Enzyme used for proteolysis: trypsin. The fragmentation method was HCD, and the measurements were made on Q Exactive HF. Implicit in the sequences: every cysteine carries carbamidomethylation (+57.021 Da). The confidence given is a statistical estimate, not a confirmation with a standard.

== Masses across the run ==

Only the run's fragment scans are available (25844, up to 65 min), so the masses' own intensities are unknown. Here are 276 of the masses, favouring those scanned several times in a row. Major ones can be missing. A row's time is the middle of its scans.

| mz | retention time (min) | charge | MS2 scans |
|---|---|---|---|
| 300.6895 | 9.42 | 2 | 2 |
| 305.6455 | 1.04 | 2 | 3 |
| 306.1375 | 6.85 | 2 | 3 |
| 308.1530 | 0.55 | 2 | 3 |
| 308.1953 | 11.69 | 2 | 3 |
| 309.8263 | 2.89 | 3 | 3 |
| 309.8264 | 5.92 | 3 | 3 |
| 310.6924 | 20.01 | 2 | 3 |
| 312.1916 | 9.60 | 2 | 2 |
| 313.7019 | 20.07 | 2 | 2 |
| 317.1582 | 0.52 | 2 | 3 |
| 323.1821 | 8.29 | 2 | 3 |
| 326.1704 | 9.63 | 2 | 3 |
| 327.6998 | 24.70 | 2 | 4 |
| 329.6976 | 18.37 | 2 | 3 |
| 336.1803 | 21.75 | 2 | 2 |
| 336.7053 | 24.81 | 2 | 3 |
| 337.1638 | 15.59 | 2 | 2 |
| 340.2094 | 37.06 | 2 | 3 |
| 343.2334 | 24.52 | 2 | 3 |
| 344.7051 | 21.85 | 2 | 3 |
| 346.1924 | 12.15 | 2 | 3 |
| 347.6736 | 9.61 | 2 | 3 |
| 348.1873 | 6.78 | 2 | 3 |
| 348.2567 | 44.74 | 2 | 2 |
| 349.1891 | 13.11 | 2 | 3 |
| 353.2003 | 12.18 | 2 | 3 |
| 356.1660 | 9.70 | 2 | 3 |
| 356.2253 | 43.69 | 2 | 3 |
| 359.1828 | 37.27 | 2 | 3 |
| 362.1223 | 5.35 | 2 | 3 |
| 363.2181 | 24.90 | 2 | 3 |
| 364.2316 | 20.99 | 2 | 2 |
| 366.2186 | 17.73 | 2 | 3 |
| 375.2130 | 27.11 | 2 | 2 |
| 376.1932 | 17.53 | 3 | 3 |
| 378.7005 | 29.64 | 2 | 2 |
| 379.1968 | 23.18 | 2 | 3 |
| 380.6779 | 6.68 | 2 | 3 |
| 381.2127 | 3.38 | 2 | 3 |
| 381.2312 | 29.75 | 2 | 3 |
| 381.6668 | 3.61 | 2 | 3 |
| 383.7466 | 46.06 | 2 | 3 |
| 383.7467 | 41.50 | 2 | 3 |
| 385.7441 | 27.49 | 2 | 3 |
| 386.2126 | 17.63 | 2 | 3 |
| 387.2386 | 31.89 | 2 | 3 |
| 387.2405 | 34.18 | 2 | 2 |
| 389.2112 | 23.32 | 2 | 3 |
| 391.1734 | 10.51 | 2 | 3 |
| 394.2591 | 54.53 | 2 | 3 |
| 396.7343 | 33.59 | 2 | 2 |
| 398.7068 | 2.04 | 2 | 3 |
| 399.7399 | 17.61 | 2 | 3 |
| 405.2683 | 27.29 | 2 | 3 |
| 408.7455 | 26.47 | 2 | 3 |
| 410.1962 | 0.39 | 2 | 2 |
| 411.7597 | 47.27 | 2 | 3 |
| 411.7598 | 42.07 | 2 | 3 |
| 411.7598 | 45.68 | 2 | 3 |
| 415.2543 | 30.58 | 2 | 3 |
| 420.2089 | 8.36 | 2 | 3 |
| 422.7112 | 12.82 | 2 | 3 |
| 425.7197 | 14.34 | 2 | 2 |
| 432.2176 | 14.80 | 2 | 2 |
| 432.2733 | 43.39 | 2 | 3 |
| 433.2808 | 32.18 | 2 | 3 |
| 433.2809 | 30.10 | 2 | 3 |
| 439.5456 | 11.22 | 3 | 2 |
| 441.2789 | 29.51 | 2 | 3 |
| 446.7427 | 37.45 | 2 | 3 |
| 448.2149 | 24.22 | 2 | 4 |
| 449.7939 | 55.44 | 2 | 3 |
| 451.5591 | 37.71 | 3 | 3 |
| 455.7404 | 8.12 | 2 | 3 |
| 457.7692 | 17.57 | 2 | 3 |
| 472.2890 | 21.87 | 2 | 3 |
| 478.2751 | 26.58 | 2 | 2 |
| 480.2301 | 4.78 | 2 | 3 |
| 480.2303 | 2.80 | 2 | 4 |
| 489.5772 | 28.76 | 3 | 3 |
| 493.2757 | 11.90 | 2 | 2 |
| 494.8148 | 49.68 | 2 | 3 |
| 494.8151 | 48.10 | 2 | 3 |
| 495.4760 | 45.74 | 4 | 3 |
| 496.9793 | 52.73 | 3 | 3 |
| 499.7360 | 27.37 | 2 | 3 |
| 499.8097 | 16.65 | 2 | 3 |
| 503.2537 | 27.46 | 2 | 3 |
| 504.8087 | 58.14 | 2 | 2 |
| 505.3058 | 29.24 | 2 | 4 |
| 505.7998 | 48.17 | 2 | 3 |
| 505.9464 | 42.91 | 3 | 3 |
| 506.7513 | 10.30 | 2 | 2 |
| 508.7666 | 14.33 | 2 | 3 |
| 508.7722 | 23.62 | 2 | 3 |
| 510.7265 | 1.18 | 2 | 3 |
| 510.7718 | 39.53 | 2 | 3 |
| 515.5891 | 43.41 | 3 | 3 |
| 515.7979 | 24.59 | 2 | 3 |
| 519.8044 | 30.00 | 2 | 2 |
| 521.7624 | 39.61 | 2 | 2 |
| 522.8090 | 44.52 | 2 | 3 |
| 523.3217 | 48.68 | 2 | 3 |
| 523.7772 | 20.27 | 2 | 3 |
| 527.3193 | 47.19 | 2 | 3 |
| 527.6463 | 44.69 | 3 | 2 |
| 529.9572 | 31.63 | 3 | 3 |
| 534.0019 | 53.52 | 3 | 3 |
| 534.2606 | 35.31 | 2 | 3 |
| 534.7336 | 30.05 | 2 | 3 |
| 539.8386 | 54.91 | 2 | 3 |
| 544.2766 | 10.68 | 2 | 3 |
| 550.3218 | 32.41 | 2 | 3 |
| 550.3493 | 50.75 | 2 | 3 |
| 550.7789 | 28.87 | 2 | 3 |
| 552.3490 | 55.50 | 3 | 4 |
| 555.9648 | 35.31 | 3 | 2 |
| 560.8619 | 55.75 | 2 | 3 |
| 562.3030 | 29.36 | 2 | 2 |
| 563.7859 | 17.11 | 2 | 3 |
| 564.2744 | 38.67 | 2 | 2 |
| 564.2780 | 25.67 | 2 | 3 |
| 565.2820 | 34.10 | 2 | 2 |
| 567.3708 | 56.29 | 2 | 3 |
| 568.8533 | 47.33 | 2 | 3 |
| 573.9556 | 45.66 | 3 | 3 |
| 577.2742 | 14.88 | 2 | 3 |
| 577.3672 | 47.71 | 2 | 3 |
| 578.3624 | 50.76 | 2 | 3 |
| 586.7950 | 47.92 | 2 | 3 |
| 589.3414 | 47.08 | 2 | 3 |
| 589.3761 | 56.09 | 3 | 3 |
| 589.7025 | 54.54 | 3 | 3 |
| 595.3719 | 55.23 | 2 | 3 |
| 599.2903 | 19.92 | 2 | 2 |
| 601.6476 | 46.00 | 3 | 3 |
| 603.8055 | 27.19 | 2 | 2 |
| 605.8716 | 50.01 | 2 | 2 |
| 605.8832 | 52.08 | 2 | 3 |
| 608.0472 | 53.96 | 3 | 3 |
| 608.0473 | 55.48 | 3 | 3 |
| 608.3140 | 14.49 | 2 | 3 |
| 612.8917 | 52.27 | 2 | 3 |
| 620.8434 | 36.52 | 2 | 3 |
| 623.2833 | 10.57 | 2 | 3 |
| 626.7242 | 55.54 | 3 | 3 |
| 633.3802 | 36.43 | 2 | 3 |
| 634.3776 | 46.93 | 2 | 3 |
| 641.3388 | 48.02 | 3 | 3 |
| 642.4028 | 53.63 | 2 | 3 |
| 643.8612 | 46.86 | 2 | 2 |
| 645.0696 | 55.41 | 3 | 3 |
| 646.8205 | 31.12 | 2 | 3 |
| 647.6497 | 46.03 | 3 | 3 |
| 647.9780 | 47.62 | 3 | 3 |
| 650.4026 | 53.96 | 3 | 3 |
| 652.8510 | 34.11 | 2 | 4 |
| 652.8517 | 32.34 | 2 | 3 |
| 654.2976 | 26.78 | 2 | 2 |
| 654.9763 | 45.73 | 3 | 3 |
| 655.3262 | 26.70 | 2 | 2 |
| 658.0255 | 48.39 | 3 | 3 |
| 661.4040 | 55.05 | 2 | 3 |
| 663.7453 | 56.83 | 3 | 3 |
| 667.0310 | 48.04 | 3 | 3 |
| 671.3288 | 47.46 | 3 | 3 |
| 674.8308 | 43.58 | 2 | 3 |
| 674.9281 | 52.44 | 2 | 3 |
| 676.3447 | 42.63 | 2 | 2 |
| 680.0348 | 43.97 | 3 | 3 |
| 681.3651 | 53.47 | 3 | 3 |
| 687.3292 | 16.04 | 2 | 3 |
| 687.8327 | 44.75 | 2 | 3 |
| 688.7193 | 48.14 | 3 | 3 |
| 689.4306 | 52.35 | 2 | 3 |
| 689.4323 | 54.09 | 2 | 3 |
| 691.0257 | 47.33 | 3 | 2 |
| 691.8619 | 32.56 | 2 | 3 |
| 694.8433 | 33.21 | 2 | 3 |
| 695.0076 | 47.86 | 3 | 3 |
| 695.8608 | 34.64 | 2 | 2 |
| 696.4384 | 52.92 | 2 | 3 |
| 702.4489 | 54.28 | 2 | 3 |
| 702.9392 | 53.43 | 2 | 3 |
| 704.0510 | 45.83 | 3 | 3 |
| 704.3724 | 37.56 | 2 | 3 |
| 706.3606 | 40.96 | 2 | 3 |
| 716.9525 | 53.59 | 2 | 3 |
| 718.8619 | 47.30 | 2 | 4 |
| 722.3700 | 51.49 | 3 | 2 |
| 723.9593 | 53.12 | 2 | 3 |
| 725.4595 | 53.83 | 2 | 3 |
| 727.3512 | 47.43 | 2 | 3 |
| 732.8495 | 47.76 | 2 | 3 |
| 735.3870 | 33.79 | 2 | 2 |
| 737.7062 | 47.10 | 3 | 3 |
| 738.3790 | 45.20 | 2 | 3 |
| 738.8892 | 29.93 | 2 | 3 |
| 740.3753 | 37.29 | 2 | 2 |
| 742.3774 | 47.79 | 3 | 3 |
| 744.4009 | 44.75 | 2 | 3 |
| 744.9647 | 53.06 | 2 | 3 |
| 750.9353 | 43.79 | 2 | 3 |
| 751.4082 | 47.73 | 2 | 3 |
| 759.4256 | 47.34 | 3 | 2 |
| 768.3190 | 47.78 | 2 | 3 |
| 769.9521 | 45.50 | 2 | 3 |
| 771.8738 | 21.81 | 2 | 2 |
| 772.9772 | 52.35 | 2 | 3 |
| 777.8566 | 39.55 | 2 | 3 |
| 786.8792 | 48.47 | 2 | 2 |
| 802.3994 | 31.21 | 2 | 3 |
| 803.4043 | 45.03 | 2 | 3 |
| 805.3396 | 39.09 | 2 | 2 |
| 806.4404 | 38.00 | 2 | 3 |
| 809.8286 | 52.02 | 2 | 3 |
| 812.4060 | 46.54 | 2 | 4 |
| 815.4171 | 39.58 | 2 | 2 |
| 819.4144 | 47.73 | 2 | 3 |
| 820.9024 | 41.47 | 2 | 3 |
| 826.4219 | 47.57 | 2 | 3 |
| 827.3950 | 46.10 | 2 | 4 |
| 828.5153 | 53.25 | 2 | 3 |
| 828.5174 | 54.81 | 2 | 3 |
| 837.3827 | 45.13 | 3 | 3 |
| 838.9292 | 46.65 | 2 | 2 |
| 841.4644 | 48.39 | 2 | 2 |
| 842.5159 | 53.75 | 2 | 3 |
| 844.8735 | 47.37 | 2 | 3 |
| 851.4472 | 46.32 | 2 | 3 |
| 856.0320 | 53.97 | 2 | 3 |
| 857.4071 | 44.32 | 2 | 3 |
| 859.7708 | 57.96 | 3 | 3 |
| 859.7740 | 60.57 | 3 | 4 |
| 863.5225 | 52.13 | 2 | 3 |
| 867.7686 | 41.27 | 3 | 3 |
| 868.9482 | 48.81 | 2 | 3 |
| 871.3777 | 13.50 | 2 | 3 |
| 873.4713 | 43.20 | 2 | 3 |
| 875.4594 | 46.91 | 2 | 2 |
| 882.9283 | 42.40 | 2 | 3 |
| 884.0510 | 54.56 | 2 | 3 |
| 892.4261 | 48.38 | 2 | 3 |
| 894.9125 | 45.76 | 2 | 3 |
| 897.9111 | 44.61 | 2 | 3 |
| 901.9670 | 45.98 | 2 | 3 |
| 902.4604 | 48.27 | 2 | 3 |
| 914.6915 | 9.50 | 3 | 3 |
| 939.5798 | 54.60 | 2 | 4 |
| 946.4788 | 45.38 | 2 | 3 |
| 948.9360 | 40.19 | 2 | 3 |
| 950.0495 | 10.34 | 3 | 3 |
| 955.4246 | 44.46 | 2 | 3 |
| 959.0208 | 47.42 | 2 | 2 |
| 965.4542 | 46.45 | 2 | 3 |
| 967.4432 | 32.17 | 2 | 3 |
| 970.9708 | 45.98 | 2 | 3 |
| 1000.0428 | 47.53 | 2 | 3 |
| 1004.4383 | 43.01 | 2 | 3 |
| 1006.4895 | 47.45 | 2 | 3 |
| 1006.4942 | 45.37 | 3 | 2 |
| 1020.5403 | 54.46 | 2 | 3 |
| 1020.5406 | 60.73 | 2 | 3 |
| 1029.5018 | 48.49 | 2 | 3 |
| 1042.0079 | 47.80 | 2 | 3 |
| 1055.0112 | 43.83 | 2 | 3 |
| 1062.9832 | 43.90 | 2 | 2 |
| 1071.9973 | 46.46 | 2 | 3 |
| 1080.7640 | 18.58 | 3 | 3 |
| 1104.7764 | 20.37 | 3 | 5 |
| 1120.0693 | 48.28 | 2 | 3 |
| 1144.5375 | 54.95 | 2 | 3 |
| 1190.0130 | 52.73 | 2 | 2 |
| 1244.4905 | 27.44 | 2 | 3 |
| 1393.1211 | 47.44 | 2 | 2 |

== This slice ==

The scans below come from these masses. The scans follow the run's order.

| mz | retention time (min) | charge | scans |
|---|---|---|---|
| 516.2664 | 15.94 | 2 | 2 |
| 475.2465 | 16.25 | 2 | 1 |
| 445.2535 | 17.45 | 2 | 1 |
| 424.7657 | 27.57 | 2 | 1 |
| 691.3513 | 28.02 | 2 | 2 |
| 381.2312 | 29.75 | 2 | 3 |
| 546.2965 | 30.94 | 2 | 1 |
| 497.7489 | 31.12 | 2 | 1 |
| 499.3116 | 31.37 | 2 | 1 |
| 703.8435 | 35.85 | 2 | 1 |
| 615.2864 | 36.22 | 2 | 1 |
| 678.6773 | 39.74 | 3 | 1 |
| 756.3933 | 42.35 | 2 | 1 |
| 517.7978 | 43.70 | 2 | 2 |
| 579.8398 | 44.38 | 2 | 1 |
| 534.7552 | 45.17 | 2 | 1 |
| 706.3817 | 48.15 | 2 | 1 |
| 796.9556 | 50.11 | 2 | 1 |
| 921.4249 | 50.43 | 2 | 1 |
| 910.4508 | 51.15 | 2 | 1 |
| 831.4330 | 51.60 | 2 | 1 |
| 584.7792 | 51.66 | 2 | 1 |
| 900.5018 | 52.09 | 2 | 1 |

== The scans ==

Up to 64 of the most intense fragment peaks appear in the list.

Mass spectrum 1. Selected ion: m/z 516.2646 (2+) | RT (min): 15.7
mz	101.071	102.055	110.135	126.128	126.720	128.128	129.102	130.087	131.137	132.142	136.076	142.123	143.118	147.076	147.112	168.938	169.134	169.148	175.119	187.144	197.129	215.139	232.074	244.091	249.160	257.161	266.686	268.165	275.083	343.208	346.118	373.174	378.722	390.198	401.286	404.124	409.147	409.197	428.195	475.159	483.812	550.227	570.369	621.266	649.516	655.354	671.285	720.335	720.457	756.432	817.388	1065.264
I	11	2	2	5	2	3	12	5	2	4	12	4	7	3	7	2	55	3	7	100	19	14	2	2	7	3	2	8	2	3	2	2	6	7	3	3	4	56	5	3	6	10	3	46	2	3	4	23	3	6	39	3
Matches: {"TLPVACNEK": "near certain, 99%"}
What each peak is: a2 (187.14), y7^2 (409.20), y5 (621.27), y7 (817.39), y6 (720.34), b2-H2O (197.13), b2 (215.14), y1-H2O (129.10), y4 (550.23), internal-PVA (268.17), y1 (147.11), y3 (390.20), y1-NH3 (130.09), internal-PVAC (428.20), internal-PVACNE (671.29), internal-CNE (404.12), internal-ACNE (475.16), internal-ACN (346.12), internal-CN (275.08), internal-AC (232.07), y3-NH3 (373.17), internal-NE (244.09), immonium E (102.06)

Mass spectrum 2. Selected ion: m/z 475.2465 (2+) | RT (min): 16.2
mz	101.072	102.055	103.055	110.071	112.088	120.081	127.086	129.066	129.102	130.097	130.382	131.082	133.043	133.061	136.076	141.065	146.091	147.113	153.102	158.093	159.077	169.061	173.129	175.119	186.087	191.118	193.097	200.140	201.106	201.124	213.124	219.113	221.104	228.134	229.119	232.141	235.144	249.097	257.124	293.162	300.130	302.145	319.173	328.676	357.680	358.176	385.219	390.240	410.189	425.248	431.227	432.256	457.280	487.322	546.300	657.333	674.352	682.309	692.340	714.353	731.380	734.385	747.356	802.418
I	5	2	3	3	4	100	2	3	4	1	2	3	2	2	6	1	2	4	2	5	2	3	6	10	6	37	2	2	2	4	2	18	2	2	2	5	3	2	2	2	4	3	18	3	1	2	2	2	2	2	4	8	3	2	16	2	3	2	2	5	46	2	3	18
Matches: {"FAGQNISGR": "near certain, 99%"}
What each peak is: immonium F (120.08), y7 (731.38), a2 (191.12), b2 (219.11), y8 (802.42), y3 (319.17), y5 (546.30), y1 (175.12), y4 (432.26), internal-GQ (186.09), internal-IS-CO (173.13), y1-NH3 (158.09), y7-NH3 (714.35), y2 (232.14), immonium Q (101.07), immonium R-NH3 (112.09), internal-IS (201.12), internal-GQN (300.13), internal-AG (129.07), y3-NH3 (302.15), y6-H2O^2 (328.68), internal-NI (228.13), internal-AGQ (257.12), y6-NH3 (657.33), internal-NI-CO (200.14), y7-NH3^2 (357.68)

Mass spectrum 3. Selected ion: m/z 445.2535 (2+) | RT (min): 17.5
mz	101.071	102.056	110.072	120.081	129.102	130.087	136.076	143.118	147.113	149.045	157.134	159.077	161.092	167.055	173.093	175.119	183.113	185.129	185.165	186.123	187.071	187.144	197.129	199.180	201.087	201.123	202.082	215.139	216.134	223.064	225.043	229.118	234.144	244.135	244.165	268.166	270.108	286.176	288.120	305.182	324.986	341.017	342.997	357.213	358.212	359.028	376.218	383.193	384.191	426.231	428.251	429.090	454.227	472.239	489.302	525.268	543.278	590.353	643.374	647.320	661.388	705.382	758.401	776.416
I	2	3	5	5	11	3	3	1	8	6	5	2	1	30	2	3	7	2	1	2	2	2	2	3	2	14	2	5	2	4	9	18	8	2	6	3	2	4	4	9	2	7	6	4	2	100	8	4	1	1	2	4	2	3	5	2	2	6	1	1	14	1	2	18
Matches: {"IDATLAASK": "near certain, 99%"}
What each peak is: b2 (229.12), y8 (776.42), y7 (661.39), a2 (201.12), y1-H2O (129.10), y3 (305.18), y1 (147.11), y2 (234.14), y4 (376.22), y6 (590.35), y5 (489.30), internal-DAT (288.12), b4-H2O (383.19), internal-ATLA (357.21), internal-ATL (286.18), internal-ATL-H2O (268.17), y1-NH3 (130.09), y8-H2O (758.40), y2-H2O (216.13), internal-DAT-H2O (270.11), y4-H2O (358.21), y7-H2O (643.37)

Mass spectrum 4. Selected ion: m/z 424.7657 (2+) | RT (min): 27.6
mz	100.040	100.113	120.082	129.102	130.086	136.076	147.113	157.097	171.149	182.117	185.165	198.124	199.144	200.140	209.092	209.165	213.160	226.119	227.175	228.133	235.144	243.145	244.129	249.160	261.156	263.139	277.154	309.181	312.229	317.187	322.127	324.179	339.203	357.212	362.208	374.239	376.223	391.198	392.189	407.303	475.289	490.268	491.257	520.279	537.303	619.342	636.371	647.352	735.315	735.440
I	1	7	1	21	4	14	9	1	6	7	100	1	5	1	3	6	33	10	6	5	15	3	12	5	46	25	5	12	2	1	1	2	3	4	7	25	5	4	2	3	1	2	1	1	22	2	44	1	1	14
Matches: {"IVVYLNK": "near certain, 99%"}
What each peak is: a2 (185.17), y2 (261.16), y5 (636.37), b2 (213.16), y3 (374.24), internal-VY (263.14), y4 (537.30), y1-H2O (129.10), internal-VY-CO (235.14), immonium Y (136.08), y6 (735.44), y2-NH3 (244.13), y1 (147.11), internal-VVY (362.21), internal-VV-CO (171.15), internal-VV (199.14), internal-YL-CO (249.16), internal-VYL (376.22), internal-LN (228.13), internal-YL (277.15), y1-NH3 (130.09), internal-YLN (391.20), y3-NH3 (357.21), y2-H2O (243.15), y5-NH3 (619.34), internal-VYLN (490.27), b3 (312.23), b4 (475.29), y4-NH3 (520.28), internal-LN-CO (200.14)

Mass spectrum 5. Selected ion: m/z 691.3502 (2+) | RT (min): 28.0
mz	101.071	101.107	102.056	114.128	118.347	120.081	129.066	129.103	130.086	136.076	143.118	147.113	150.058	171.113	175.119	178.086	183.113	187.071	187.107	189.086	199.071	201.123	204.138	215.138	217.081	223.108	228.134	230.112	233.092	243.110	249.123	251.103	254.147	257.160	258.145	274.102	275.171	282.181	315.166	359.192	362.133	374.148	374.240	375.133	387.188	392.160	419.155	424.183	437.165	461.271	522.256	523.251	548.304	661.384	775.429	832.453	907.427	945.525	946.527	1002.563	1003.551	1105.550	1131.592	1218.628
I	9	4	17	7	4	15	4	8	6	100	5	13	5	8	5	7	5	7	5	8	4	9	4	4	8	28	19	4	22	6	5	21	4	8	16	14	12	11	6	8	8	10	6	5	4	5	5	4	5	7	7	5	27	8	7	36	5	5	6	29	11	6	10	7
Matches: {"YSEGLGNISSVQK": "near certain, 99%"}
What each peak is: immonium Y (136.08), y8 (832.45), y10 (1002.56), a2 (223.11), y5 (548.30), b2-H2O (233.09), b2 (251.10), internal-NI (228.13), immonium E (102.06), y2-NH3 (258.15), internal-SEG (274.10), y1 (147.11), y2 (275.17), y11 (1131.59), internal-IS (201.12), immonium Q (101.07), y2-H2O (257.16), internal-SE (217.08), internal-GL (171.11), y6 (661.38), y1-H2O (129.10), internal-SE-CO (189.09), b3-H2O (362.13), y7 (775.43), internal-EG (187.07), y12 (1218.63), y4 (461.27), y9 iso1 (946.53), y1-NH3 (130.09), internal-NIS (315.17), y3 (374.24), y9 (945.53), internal-IS-H2O (183.11), internal-GL-CO (143.12), b4 (437.17), b4-H2O (419.16), internal-SV (187.11), internal-SE-H2O (199.07), internal-SEGL (387.19), immonium K (101.11)

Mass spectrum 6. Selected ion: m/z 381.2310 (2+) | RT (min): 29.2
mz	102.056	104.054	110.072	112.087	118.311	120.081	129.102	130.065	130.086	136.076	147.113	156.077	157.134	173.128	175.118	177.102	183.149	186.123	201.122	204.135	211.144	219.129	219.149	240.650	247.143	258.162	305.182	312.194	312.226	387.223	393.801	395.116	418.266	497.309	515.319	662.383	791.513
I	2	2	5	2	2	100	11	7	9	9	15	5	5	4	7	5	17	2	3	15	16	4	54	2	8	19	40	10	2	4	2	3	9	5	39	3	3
Matches: {"VFPLTGK": "near certain, 99%"}
What each peak is: immonium F (120.08), a2 (219.15), y3 (305.18), y5 (515.32), y5^2 (258.16), internal-PL-CO (183.15), internal-PL (211.14), y2 (204.14), y1 (147.11), y1-H2O (129.10), internal-PLT (312.19), y1-NH3 (130.09), y4 (418.27), b2 (247.14), y5-H2O (497.31), y4-NH3^2 (201.12), y6 (662.38), y2-H2O (186.12)

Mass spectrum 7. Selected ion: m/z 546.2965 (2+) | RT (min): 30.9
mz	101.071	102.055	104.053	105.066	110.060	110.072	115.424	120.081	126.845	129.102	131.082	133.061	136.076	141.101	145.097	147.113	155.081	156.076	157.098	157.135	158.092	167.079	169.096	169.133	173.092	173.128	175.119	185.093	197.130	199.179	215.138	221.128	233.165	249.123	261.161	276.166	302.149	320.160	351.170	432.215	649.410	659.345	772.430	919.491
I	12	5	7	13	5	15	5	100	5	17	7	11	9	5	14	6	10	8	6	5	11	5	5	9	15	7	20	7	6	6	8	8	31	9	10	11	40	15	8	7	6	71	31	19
Matches: {"ATFIINGAER": "near certain, 99%"}
What each peak is: immonium F (120.08), y6 (659.35), b3-H2O (302.15), y7 (772.43), internal-FI-CO (233.17), y1 (175.12), y8 (919.49), b3 (320.16), b2 (173.09), a2 (145.10), y1-NH3 (158.09), internal-FI (261.16), b2-H2O (155.08), internal-TF (249.12), internal-TF-CO (221.13), y4 (432.22), immonium E (102.06)

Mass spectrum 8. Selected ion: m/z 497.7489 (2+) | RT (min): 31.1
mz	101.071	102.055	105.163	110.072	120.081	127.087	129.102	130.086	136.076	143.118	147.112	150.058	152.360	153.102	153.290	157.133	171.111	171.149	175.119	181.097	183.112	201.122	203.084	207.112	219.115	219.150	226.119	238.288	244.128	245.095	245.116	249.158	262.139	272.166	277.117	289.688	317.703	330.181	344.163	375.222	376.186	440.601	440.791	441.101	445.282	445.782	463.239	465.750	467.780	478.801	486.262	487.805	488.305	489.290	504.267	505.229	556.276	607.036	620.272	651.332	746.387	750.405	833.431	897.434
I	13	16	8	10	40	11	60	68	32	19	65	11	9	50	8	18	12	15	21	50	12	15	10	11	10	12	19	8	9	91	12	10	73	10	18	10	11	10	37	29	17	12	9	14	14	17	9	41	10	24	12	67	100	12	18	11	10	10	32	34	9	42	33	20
Matches: {"PM(ox)VFEIDK": "near certain, 99%"}
What each peak is: b2 (245.10), y2 (262.14), y1-NH3 (130.09), y1 (147.11), y1-H2O (129.10), b2-CH4SO (181.10), y6 (750.41), precursor-CH4SO^2 (465.75), immonium F (120.08), b3 (344.16), y5 (651.33), b5 (620.27), y3 (375.22), y7 (897.43), y4 (504.27), internal-VFE (376.19), immonium E (102.06), y2-NH3 (245.12), internal-FEID (505.23), b5-CH4SO (556.28), y2-H2O (244.13)

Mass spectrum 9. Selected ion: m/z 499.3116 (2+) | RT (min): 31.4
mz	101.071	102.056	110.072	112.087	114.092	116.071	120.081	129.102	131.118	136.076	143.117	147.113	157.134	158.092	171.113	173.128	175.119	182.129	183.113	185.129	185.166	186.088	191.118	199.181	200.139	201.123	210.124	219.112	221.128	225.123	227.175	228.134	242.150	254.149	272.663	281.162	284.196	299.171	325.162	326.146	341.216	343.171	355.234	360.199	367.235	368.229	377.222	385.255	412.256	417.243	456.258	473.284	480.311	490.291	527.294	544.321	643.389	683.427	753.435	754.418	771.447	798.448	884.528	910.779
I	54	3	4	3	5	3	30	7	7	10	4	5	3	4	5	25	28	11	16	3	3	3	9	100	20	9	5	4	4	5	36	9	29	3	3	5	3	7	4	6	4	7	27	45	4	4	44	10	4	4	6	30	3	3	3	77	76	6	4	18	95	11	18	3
Matches: {"ILQVALGQR": "near certain, 99%"}
What each peak is: a2 (199.18), y7 (771.45), y5 (544.32), y6 (643.39), immonium Q (101.07), y3 (360.20), b2 (227.18), y4 (473.28), internal-LQ (242.15), y1 (175.12), b3 (355.23), internal-QV-CO (200.14), y7-NH3 (754.42), y8 (884.53), internal-QV (228.13), y3-NH3 (343.17), internal-QVA (299.17), y4-NH3 (456.26), internal-VA (171.11), y1-NH3 (158.09), internal-LQV (341.22), internal-VA-CO (143.12), internal-LQVA (412.26), internal-AL-CO (157.13), internal-GQ (186.09), internal-VAL (284.20), y5-NH3 (527.29), y5^2 (272.66), internal-AL (185.13), immonium R-NH3 (112.09)

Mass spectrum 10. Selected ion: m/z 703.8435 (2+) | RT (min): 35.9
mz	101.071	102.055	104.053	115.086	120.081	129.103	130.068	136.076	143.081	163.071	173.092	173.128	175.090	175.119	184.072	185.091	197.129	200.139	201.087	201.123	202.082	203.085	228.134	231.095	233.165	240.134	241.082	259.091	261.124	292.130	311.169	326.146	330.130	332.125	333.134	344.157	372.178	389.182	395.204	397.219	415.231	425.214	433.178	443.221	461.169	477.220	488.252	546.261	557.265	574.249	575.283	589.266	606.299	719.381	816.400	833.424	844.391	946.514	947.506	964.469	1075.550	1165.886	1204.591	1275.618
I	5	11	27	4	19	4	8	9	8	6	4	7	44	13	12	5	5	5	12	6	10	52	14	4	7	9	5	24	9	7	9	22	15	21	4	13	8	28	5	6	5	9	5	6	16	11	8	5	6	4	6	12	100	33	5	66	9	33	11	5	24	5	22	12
Matches: {"MAEELNLPNGYR": "near certain, 99%"}
What each peak is: y5 (606.30), y7 (833.42), b2 (203.09), a2 (175.09), y8 (946.51), y6 (719.38), immonium M (104.05), y9 (1075.55), internal-EE (259.09), y10 (1204.59), b3 (332.13), b4 (461.17), internal-AEE (330.13), internal-LN (228.13), y1 (175.12), y5-NH3 (589.27), y11 (1275.62), internal-AE (201.09), immonium E (102.06), immonium Y (136.08), internal-EEL (372.18), internal-LN-CO (200.14), a5 (546.26), internal-EE-H2O (241.08), y3 (395.20), y7-NH3 (816.40), internal-AE-CO (173.09), internal-EE-CO (231.10), b5 (574.25)

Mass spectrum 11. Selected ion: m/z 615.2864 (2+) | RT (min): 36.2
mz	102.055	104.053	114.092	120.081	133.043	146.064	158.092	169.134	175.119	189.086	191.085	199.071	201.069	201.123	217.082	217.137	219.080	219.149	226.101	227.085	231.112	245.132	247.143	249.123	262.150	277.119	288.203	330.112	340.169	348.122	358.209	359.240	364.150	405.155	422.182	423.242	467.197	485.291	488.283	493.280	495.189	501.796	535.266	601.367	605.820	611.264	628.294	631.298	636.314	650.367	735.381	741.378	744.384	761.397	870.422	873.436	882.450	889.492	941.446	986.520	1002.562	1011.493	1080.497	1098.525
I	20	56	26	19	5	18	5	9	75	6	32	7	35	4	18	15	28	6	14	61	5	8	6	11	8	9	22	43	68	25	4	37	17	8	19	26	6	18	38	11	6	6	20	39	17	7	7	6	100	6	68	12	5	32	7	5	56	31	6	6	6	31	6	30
Matches: {"MSEFVTLCSR": "near certain, 99%"}
What each peak is: y5 (636.31), y1 (175.12), y6 (735.38), immonium M (104.05), y7 (882.45), b3-H2O (330.11), b2-H2O (201.07), a2 (191.09), y8 (1011.49), y9 (1098.53), b2 (219.08), b3 (348.12), y4 (535.27), immonium E (102.06), y3 (422.18), immonium F (120.08), internal-SE (217.08), internal-SEF (364.15), internal-EF-CO (249.12), internal-EF (277.12), y3-NH3 (405.16), y2 (262.15), internal-SE-H2O (199.07), internal-FV-CO (219.15), a4 (467.20), b4 (495.19), internal-SE-CO (189.09), internal-FV (247.14), immonium C(cam) (133.04), y1-NH3 (158.09), internal-VT (201.12)

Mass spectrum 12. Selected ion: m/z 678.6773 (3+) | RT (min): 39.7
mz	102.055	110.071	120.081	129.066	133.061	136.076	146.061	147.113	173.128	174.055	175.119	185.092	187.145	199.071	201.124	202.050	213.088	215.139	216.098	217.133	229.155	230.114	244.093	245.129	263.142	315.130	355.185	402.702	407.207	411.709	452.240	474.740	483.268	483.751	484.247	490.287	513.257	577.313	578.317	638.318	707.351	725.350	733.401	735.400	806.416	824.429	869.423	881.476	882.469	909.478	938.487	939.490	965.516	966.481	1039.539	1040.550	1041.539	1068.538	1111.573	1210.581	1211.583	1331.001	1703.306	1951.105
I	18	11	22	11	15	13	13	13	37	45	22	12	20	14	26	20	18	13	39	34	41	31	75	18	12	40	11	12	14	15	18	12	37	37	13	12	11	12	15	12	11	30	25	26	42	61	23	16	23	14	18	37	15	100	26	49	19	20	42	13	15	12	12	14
Matches: {"VTGSGHVSVPFPDTYEITK": "very likely, 90%"}
What each peak is: y8 (966.48), b9 (824.43), a11 (1040.55), b9-H2O (806.42), y8^2 (483.75), a2 (173.13), b8 (725.35), b2 (201.12), y7 (869.42), immonium F (120.08), b11 (1068.54), immonium E (102.06), b10-H2O^2 (452.24), y10 iso1 (1211.58), y10 (1210.58), y1 (147.11), immonium Y (136.08), b7 (638.32), y8-H2O^2 (474.74), y4 (490.29), immonium H (110.07), b8-H2O (707.35)

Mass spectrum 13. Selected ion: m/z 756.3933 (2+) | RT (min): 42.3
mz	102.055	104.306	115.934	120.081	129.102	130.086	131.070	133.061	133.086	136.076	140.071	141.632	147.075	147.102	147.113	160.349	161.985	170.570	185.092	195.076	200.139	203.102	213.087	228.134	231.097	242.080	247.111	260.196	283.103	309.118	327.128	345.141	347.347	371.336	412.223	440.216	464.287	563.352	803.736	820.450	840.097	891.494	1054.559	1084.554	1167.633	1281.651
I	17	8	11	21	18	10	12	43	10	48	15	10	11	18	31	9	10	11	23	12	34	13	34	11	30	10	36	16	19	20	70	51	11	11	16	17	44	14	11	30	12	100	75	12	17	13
Matches: {"ETNLYAEQVGFIK": "near certain, 99%"}
What each peak is: y8 (891.49), y9 (1054.56), b3-H2O (327.13), b3 (345.14), immonium Y (136.08), y4 (464.29), internal-NL-CO (200.14), b2-H2O (213.09), y1 (147.11), b2 (231.10), y7 (820.45), immonium F (120.08), y1-H2O (129.10), y10 (1167.63), a1 (102.06), b4-H2O (440.22), y2 (260.20), y5 (563.35), a2 (203.10), internal-NL (228.13), y1-NH3 (130.09)

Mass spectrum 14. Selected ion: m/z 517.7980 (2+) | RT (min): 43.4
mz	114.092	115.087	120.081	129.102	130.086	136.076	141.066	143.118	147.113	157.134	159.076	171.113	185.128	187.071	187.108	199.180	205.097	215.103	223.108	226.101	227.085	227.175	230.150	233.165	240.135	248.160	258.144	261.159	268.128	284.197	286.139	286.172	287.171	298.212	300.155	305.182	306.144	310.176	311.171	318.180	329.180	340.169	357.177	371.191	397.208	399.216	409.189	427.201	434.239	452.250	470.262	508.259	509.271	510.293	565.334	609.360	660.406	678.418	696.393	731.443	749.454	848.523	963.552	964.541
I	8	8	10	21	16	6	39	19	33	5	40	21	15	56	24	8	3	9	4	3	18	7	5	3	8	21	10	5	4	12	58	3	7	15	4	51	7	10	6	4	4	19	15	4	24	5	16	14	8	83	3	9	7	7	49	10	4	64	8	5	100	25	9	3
Matches: {"ADVALIFGTK": "near certain, 99%"}
What each peak is: y7 (749.45), y4 (452.25), y6 (678.42), b3 (286.14), b2 (187.07), y3 (305.18), y5 (565.33), a2 (159.08), y1 (147.11), y8 (848.52), internal-DV-CO (187.11), y2 (248.16), internal-VA (171.11), y1-H2O (129.10), internal-VA-CO (143.12), y1-NH3 (130.09), b4 (357.18), internal-ALI (298.21), internal-AL (185.13), internal-VAL (284.20), immonium F (120.08), a3 (258.14), internal-DV (215.10), y9 (963.55), y4-H2O (434.24), internal-LI-CO (199.18), internal-LI (227.18), internal-FGT (306.14), y3-H2O (287.17), y7-H2O (731.44), y2-H2O (230.15), internal-AL-CO (157.13), internal-IF (261.16), b3-H2O (268.13), internal-IFG (318.18), y6-H2O (660.41), a4 (329.18), b5 (470.26), internal-IF-CO (233.17), internal-FG (205.10)

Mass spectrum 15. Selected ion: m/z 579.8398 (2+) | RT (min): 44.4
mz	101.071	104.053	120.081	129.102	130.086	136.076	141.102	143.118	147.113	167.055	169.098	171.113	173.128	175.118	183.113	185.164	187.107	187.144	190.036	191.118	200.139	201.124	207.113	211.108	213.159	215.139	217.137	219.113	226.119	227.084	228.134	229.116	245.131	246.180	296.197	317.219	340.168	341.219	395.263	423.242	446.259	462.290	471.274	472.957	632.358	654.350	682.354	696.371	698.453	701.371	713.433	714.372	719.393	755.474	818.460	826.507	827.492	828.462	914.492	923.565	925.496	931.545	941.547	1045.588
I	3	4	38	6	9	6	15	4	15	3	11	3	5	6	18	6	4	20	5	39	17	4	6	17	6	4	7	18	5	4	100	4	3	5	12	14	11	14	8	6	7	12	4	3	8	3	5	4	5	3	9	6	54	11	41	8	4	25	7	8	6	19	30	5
Matches: {"LNIVSSVEGLK": "near certain, 99%"}
What each peak is: b2 (228.13), y7 (719.39), y8 (818.46), y9 (931.55), a2 (200.14), b2-NH3 (211.11), y1 (147.11), y3 (317.22), b3 (341.22), internal-VS-H2O (169.10), y1-NH3 (130.09), y6 (632.36), y4 (446.26), internal-IV-CO (185.16), y1-H2O (129.10), internal-IV (213.16), y10 (1045.59), internal-VS (187.11), internal-GL-CO (143.12), internal-GL (171.11)

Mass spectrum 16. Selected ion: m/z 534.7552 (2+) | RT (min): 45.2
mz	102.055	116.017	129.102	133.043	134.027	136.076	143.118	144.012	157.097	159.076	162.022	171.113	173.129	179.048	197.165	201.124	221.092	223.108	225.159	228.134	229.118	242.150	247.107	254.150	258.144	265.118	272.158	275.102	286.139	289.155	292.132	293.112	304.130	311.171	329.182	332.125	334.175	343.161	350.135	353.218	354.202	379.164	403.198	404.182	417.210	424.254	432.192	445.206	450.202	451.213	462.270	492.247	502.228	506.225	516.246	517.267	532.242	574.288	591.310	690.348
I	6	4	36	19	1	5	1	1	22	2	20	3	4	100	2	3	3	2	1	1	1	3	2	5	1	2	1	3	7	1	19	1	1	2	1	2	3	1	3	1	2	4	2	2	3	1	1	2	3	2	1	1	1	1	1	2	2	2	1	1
Matches: {"GVEYGLASLC": "near certain, 99%"}
What each peak is: y1 (179.05), a2 (129.10), b2 (157.10), y2 (292.13), immonium C(cam) (133.04), b3 (286.14), immonium E (102.06), immonium Y (136.08), internal-LAS-H2O (254.15), internal-SL-CO (173.13), y3 (379.16), internal-GL (171.11), internal-YGL (334.18), internal-EY-H2O (275.10), y4 (450.20), internal-YG (221.09), internal-EYG (350.14), internal-SL (201.12), internal-GLA (242.15), internal-AS (159.08), internal-EYG-H2O (332.13), internal-EY-CO (265.12), internal-GL-CO (143.12), internal-GLAS (329.18), internal-LAS (272.16), y4-H2O (432.19), internal-EY (293.11), a3 (258.14), internal-VE (229.12), b7 (690.35), b5 (506.23)

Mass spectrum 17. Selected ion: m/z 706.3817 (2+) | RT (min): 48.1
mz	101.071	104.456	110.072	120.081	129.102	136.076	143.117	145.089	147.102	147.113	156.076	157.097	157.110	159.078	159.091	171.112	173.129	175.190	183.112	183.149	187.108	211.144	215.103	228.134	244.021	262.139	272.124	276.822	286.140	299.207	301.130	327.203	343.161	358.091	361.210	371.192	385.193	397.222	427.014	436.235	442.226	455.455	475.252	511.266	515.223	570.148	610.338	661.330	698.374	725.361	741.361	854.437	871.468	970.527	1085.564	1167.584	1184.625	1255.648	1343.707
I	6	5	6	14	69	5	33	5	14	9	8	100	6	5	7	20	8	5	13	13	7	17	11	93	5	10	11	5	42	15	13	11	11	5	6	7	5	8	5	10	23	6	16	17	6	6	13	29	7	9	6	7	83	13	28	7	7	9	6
Matches: {"GVAVDVPIWNVDK": "near certain, 99%"}
What each peak is: b2 (157.10), b3 (228.13), y7 (871.47), a2 (129.10), internal-AVD (286.14), internal-VA-CO (143.12), y5 (661.33), y9 (1085.56), b5 (442.23), internal-VA (171.11), internal-PI (211.14), internal-PIWN (511.27), y4 (475.25), a4 (299.21), internal-PI-CO (183.15), internal-PIWNV (610.34), y8 (970.53), internal-WN (301.13), b4 (327.20), internal-VD (215.10), y7^2 (436.24), y2 (262.14), y1 (147.11), internal-PIWNVD (725.36), internal-PIW (397.22), y10 (1184.63), y7-NH3 (854.44), internal-VD-CO (187.11), immonium W (159.09), internal-WNVD (515.22), y3 (361.21)

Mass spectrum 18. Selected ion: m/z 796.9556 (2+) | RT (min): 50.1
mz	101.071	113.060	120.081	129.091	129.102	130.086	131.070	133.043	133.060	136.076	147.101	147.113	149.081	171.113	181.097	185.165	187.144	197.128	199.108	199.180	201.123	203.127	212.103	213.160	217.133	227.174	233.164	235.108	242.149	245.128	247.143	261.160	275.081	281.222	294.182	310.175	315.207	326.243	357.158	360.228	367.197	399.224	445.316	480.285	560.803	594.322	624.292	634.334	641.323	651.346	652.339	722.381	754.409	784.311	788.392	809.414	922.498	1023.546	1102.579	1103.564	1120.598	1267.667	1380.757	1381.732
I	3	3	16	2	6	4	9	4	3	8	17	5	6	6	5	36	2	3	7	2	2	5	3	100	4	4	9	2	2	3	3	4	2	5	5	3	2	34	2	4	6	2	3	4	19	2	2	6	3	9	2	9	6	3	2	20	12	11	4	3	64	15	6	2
Matches: {"VLIFPTLSAGNIGYK": "near certain, 99%"}
What each peak is: b2 (213.16), y11 (1120.60), a2 (185.17), b3 (326.24), y8 (809.41), y11^2 (560.80), immonium F (120.08), y12 (1267.67), y9 (922.50), y10 (1023.55), y6 (651.35), internal-IF-CO (233.16), y7 (722.38), immonium Y (136.08), internal-PT (199.11), internal-IG (171.11), y3 (367.20), y12^2 (634.33), y13 (1380.76), y1-H2O (129.10), internal-PT-H2O (181.10), y1 (147.11), y1-NH3 (130.09), internal-IF (261.16), y4 (480.29), internal-FP-CO (217.13), y11-H2O (1102.58), internal-LI (227.17), y11-NH3 (1103.56), internal-FP (245.13), y2 (310.18), internal-LI-CO (199.18), y5 (594.32), internal-PTLS (399.22), internal-LS (201.12)

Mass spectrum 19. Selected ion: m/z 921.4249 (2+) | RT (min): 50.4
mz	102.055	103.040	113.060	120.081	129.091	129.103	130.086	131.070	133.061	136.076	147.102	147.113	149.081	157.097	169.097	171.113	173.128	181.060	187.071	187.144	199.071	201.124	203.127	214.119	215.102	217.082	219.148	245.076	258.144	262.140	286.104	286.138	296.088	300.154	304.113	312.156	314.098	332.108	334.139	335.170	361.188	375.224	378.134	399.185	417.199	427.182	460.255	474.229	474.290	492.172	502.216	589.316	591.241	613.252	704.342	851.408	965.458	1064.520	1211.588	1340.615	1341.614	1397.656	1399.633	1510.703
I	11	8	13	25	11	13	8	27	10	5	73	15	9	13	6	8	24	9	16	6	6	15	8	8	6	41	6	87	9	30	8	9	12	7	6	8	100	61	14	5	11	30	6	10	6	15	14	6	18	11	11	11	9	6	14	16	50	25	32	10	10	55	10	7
Matches: {"DESLGEFVNFDDVIDK": "near certain, 99%"}
What each peak is: b3-H2O (314.10), b2 (245.08), b3 (332.11), y12 (1397.66), y8 (965.46), a2 (217.08), y10 (1211.59), y2 (262.14), y3 (375.22), immonium F (120.08), y9 (1064.52), internal-SL-CO (173.13), y4 (474.29), internal-GE (187.07), y7 (851.41), y1 (147.11), b4-H2O (427.18), internal-SL (201.12), y6 (704.34), internal-GEF (334.14), y1-H2O (129.10), internal-FVN (361.19), internal-NFDD (492.17), b5 (502.22), immonium E (102.06), y5 (589.32), y11 iso1 (1341.61), y11 (1340.62), internal-SLG (258.14), internal-LG (171.11), y1-NH3 (130.09), internal-VN (214.12), internal-LGE (300.15), internal-DV (215.10), a3 (304.11), b6-H2O (613.25), y8-H2O^2 (474.23)

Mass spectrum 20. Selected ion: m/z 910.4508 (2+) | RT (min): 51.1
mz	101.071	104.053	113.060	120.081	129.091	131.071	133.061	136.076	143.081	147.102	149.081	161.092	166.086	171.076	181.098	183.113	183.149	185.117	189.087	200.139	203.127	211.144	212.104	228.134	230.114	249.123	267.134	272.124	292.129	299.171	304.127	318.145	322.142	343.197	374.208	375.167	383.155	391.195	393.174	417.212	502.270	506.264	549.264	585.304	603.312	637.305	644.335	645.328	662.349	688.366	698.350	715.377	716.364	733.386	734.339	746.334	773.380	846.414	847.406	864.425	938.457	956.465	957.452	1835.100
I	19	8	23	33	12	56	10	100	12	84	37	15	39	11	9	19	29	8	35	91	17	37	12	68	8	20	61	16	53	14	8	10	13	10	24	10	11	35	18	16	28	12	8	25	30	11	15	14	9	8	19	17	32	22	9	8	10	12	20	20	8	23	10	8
Matches: {"NLYGTLAMPIYQTSTF": "near certain, 99%"}
What each peak is: immonium Y (136.08), a2 (200.14), b2 (228.13), y2 (267.13), internal-YQ (292.13), y1 (166.09), internal-PI (211.14), internal-TS (189.09), b3 (391.20), immonium F (120.08), b7-NH3 (716.36), internal-PIYQT (603.31), internal-PI-CO (183.15), internal-PIY (374.21), y8 (956.47), b7 (733.39), y2-H2O (249.12), b8 (864.43), b8-NH3 (847.41), immonium Q (101.07), internal-YQT (393.17), b7-H2O (715.38), internal-TS-CO (161.09), b6-H2O (644.34), b6-NH3 (645.33), internal-QT-H2O (212.10), b8-H2O (846.41), internal-TS-H2O (171.08), internal-YQT-H2O (375.17), internal-GTLA (343.20), b6 (662.35), immonium M (104.05), internal-QT (230.11), y8-H2O (938.46), b5 (549.26), y6 (746.33)

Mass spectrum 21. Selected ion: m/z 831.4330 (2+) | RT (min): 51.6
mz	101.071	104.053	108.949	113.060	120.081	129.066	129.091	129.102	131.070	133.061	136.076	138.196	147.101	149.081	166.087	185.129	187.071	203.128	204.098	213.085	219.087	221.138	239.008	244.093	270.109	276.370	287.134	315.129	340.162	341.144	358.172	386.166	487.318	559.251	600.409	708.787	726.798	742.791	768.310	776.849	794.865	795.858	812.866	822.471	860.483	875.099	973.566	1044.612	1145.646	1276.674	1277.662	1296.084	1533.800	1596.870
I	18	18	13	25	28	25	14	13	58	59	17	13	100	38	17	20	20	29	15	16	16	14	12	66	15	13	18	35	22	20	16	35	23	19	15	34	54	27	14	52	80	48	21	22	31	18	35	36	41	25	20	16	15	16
Matches: {"GADAAMTAIEMINLIK": "near certain, 99%"}
What each peak is: b3 (244.09), y10 (1145.65), y9 (1044.61), y8 (973.57), b5 (386.17), b4 (315.13), y7 (860.48), b2 (129.07), y4 (487.32), a2 (101.07), a4 (287.13), immonium M (104.05), a5 (358.17), y5 (600.41), y14 (1533.80), y1-H2O (129.10)

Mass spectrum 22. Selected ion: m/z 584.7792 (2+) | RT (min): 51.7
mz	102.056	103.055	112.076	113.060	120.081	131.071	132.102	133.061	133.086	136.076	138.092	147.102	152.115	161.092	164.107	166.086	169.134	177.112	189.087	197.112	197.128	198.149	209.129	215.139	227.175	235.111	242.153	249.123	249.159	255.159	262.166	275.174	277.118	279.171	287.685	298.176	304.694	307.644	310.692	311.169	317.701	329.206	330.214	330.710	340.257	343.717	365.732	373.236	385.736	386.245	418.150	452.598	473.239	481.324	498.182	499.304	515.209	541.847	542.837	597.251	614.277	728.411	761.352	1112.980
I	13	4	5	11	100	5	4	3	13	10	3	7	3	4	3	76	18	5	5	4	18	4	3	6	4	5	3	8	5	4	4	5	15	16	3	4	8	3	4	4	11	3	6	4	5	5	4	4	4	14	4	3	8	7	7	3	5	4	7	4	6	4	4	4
Matches: {"TSDNPVFELF": "near certain, 99%"}
What each peak is: immonium F (120.08), y1 (166.09), internal-PV (197.13), internal-PV-CO (169.13), y2 (279.17), internal-FE (277.12), immonium E (102.06), internal-PVFE (473.24), internal-FE-CO (249.12), b5-NH3 (498.18), b6 (614.28), b2 (189.09), b5 (515.21), internal-NPV (311.17), b7 (761.35), b6-NH3 (597.25), a2 (161.09)

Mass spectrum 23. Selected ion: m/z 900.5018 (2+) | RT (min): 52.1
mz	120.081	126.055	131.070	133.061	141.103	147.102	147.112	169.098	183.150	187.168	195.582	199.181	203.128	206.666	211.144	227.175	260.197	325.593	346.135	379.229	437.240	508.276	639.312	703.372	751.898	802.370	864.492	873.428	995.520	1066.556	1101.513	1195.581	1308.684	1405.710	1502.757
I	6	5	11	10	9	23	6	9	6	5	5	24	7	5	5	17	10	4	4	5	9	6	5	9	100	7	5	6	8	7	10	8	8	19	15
Matches: {"LIAPPLEAMYALDAALK": "near certain, 99%"}
What each peak is: y14^2 (751.90), a2 (199.18), b2 (227.18), y2 (260.20), internal-AP-CO (141.10), internal-PPLE (437.24), internal-AP (169.10), y13^2 (703.37), y12 (1308.68), y9 (995.52), y10 (1066.56), y1 (147.11), internal-PL-CO (183.15), internal-PPLEA (508.28), internal-PL (211.14), internal-PPLEAM (639.31)

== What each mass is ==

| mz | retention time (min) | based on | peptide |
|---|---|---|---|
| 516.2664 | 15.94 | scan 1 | TLPVACNEK |
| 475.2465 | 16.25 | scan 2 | FAGQNISGR |
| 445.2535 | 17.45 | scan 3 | IDATLAASK |
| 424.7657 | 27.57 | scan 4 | IVVYLNK |
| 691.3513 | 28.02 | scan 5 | YSEGLGNISSVQK |
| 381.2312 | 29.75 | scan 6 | VFPLTGK |
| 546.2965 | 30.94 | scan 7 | ATFIINGAER |
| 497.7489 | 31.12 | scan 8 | PM(ox)VFEIDK |
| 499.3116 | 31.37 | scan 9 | ILQVALGQR |
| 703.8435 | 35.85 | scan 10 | MAEELNLPNGYR |
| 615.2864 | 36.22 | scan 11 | MSEFVTLCSR |
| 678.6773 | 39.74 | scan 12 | VTGSGHVSVPFPDTYEITK |
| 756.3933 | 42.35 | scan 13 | ETNLYAEQVGFIK |
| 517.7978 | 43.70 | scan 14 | ADVALIFGTK |
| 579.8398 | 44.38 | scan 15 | LNIVSSVEGLK |
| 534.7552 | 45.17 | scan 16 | GVEYGLASLC |
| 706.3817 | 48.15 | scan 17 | GVAVDVPIWNVDK |
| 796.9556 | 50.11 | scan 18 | VLIFPTLSAGNIGYK |
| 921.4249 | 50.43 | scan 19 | DESLGEFVNFDDVIDK |
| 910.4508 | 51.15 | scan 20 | NLYGTLAMPIYQTSTF |
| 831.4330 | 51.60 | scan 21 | GADAAMTAIEMINLIK |
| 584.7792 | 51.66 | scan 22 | TSDNPVFELF |
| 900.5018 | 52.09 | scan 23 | LIAPPLEAMYALDAALK |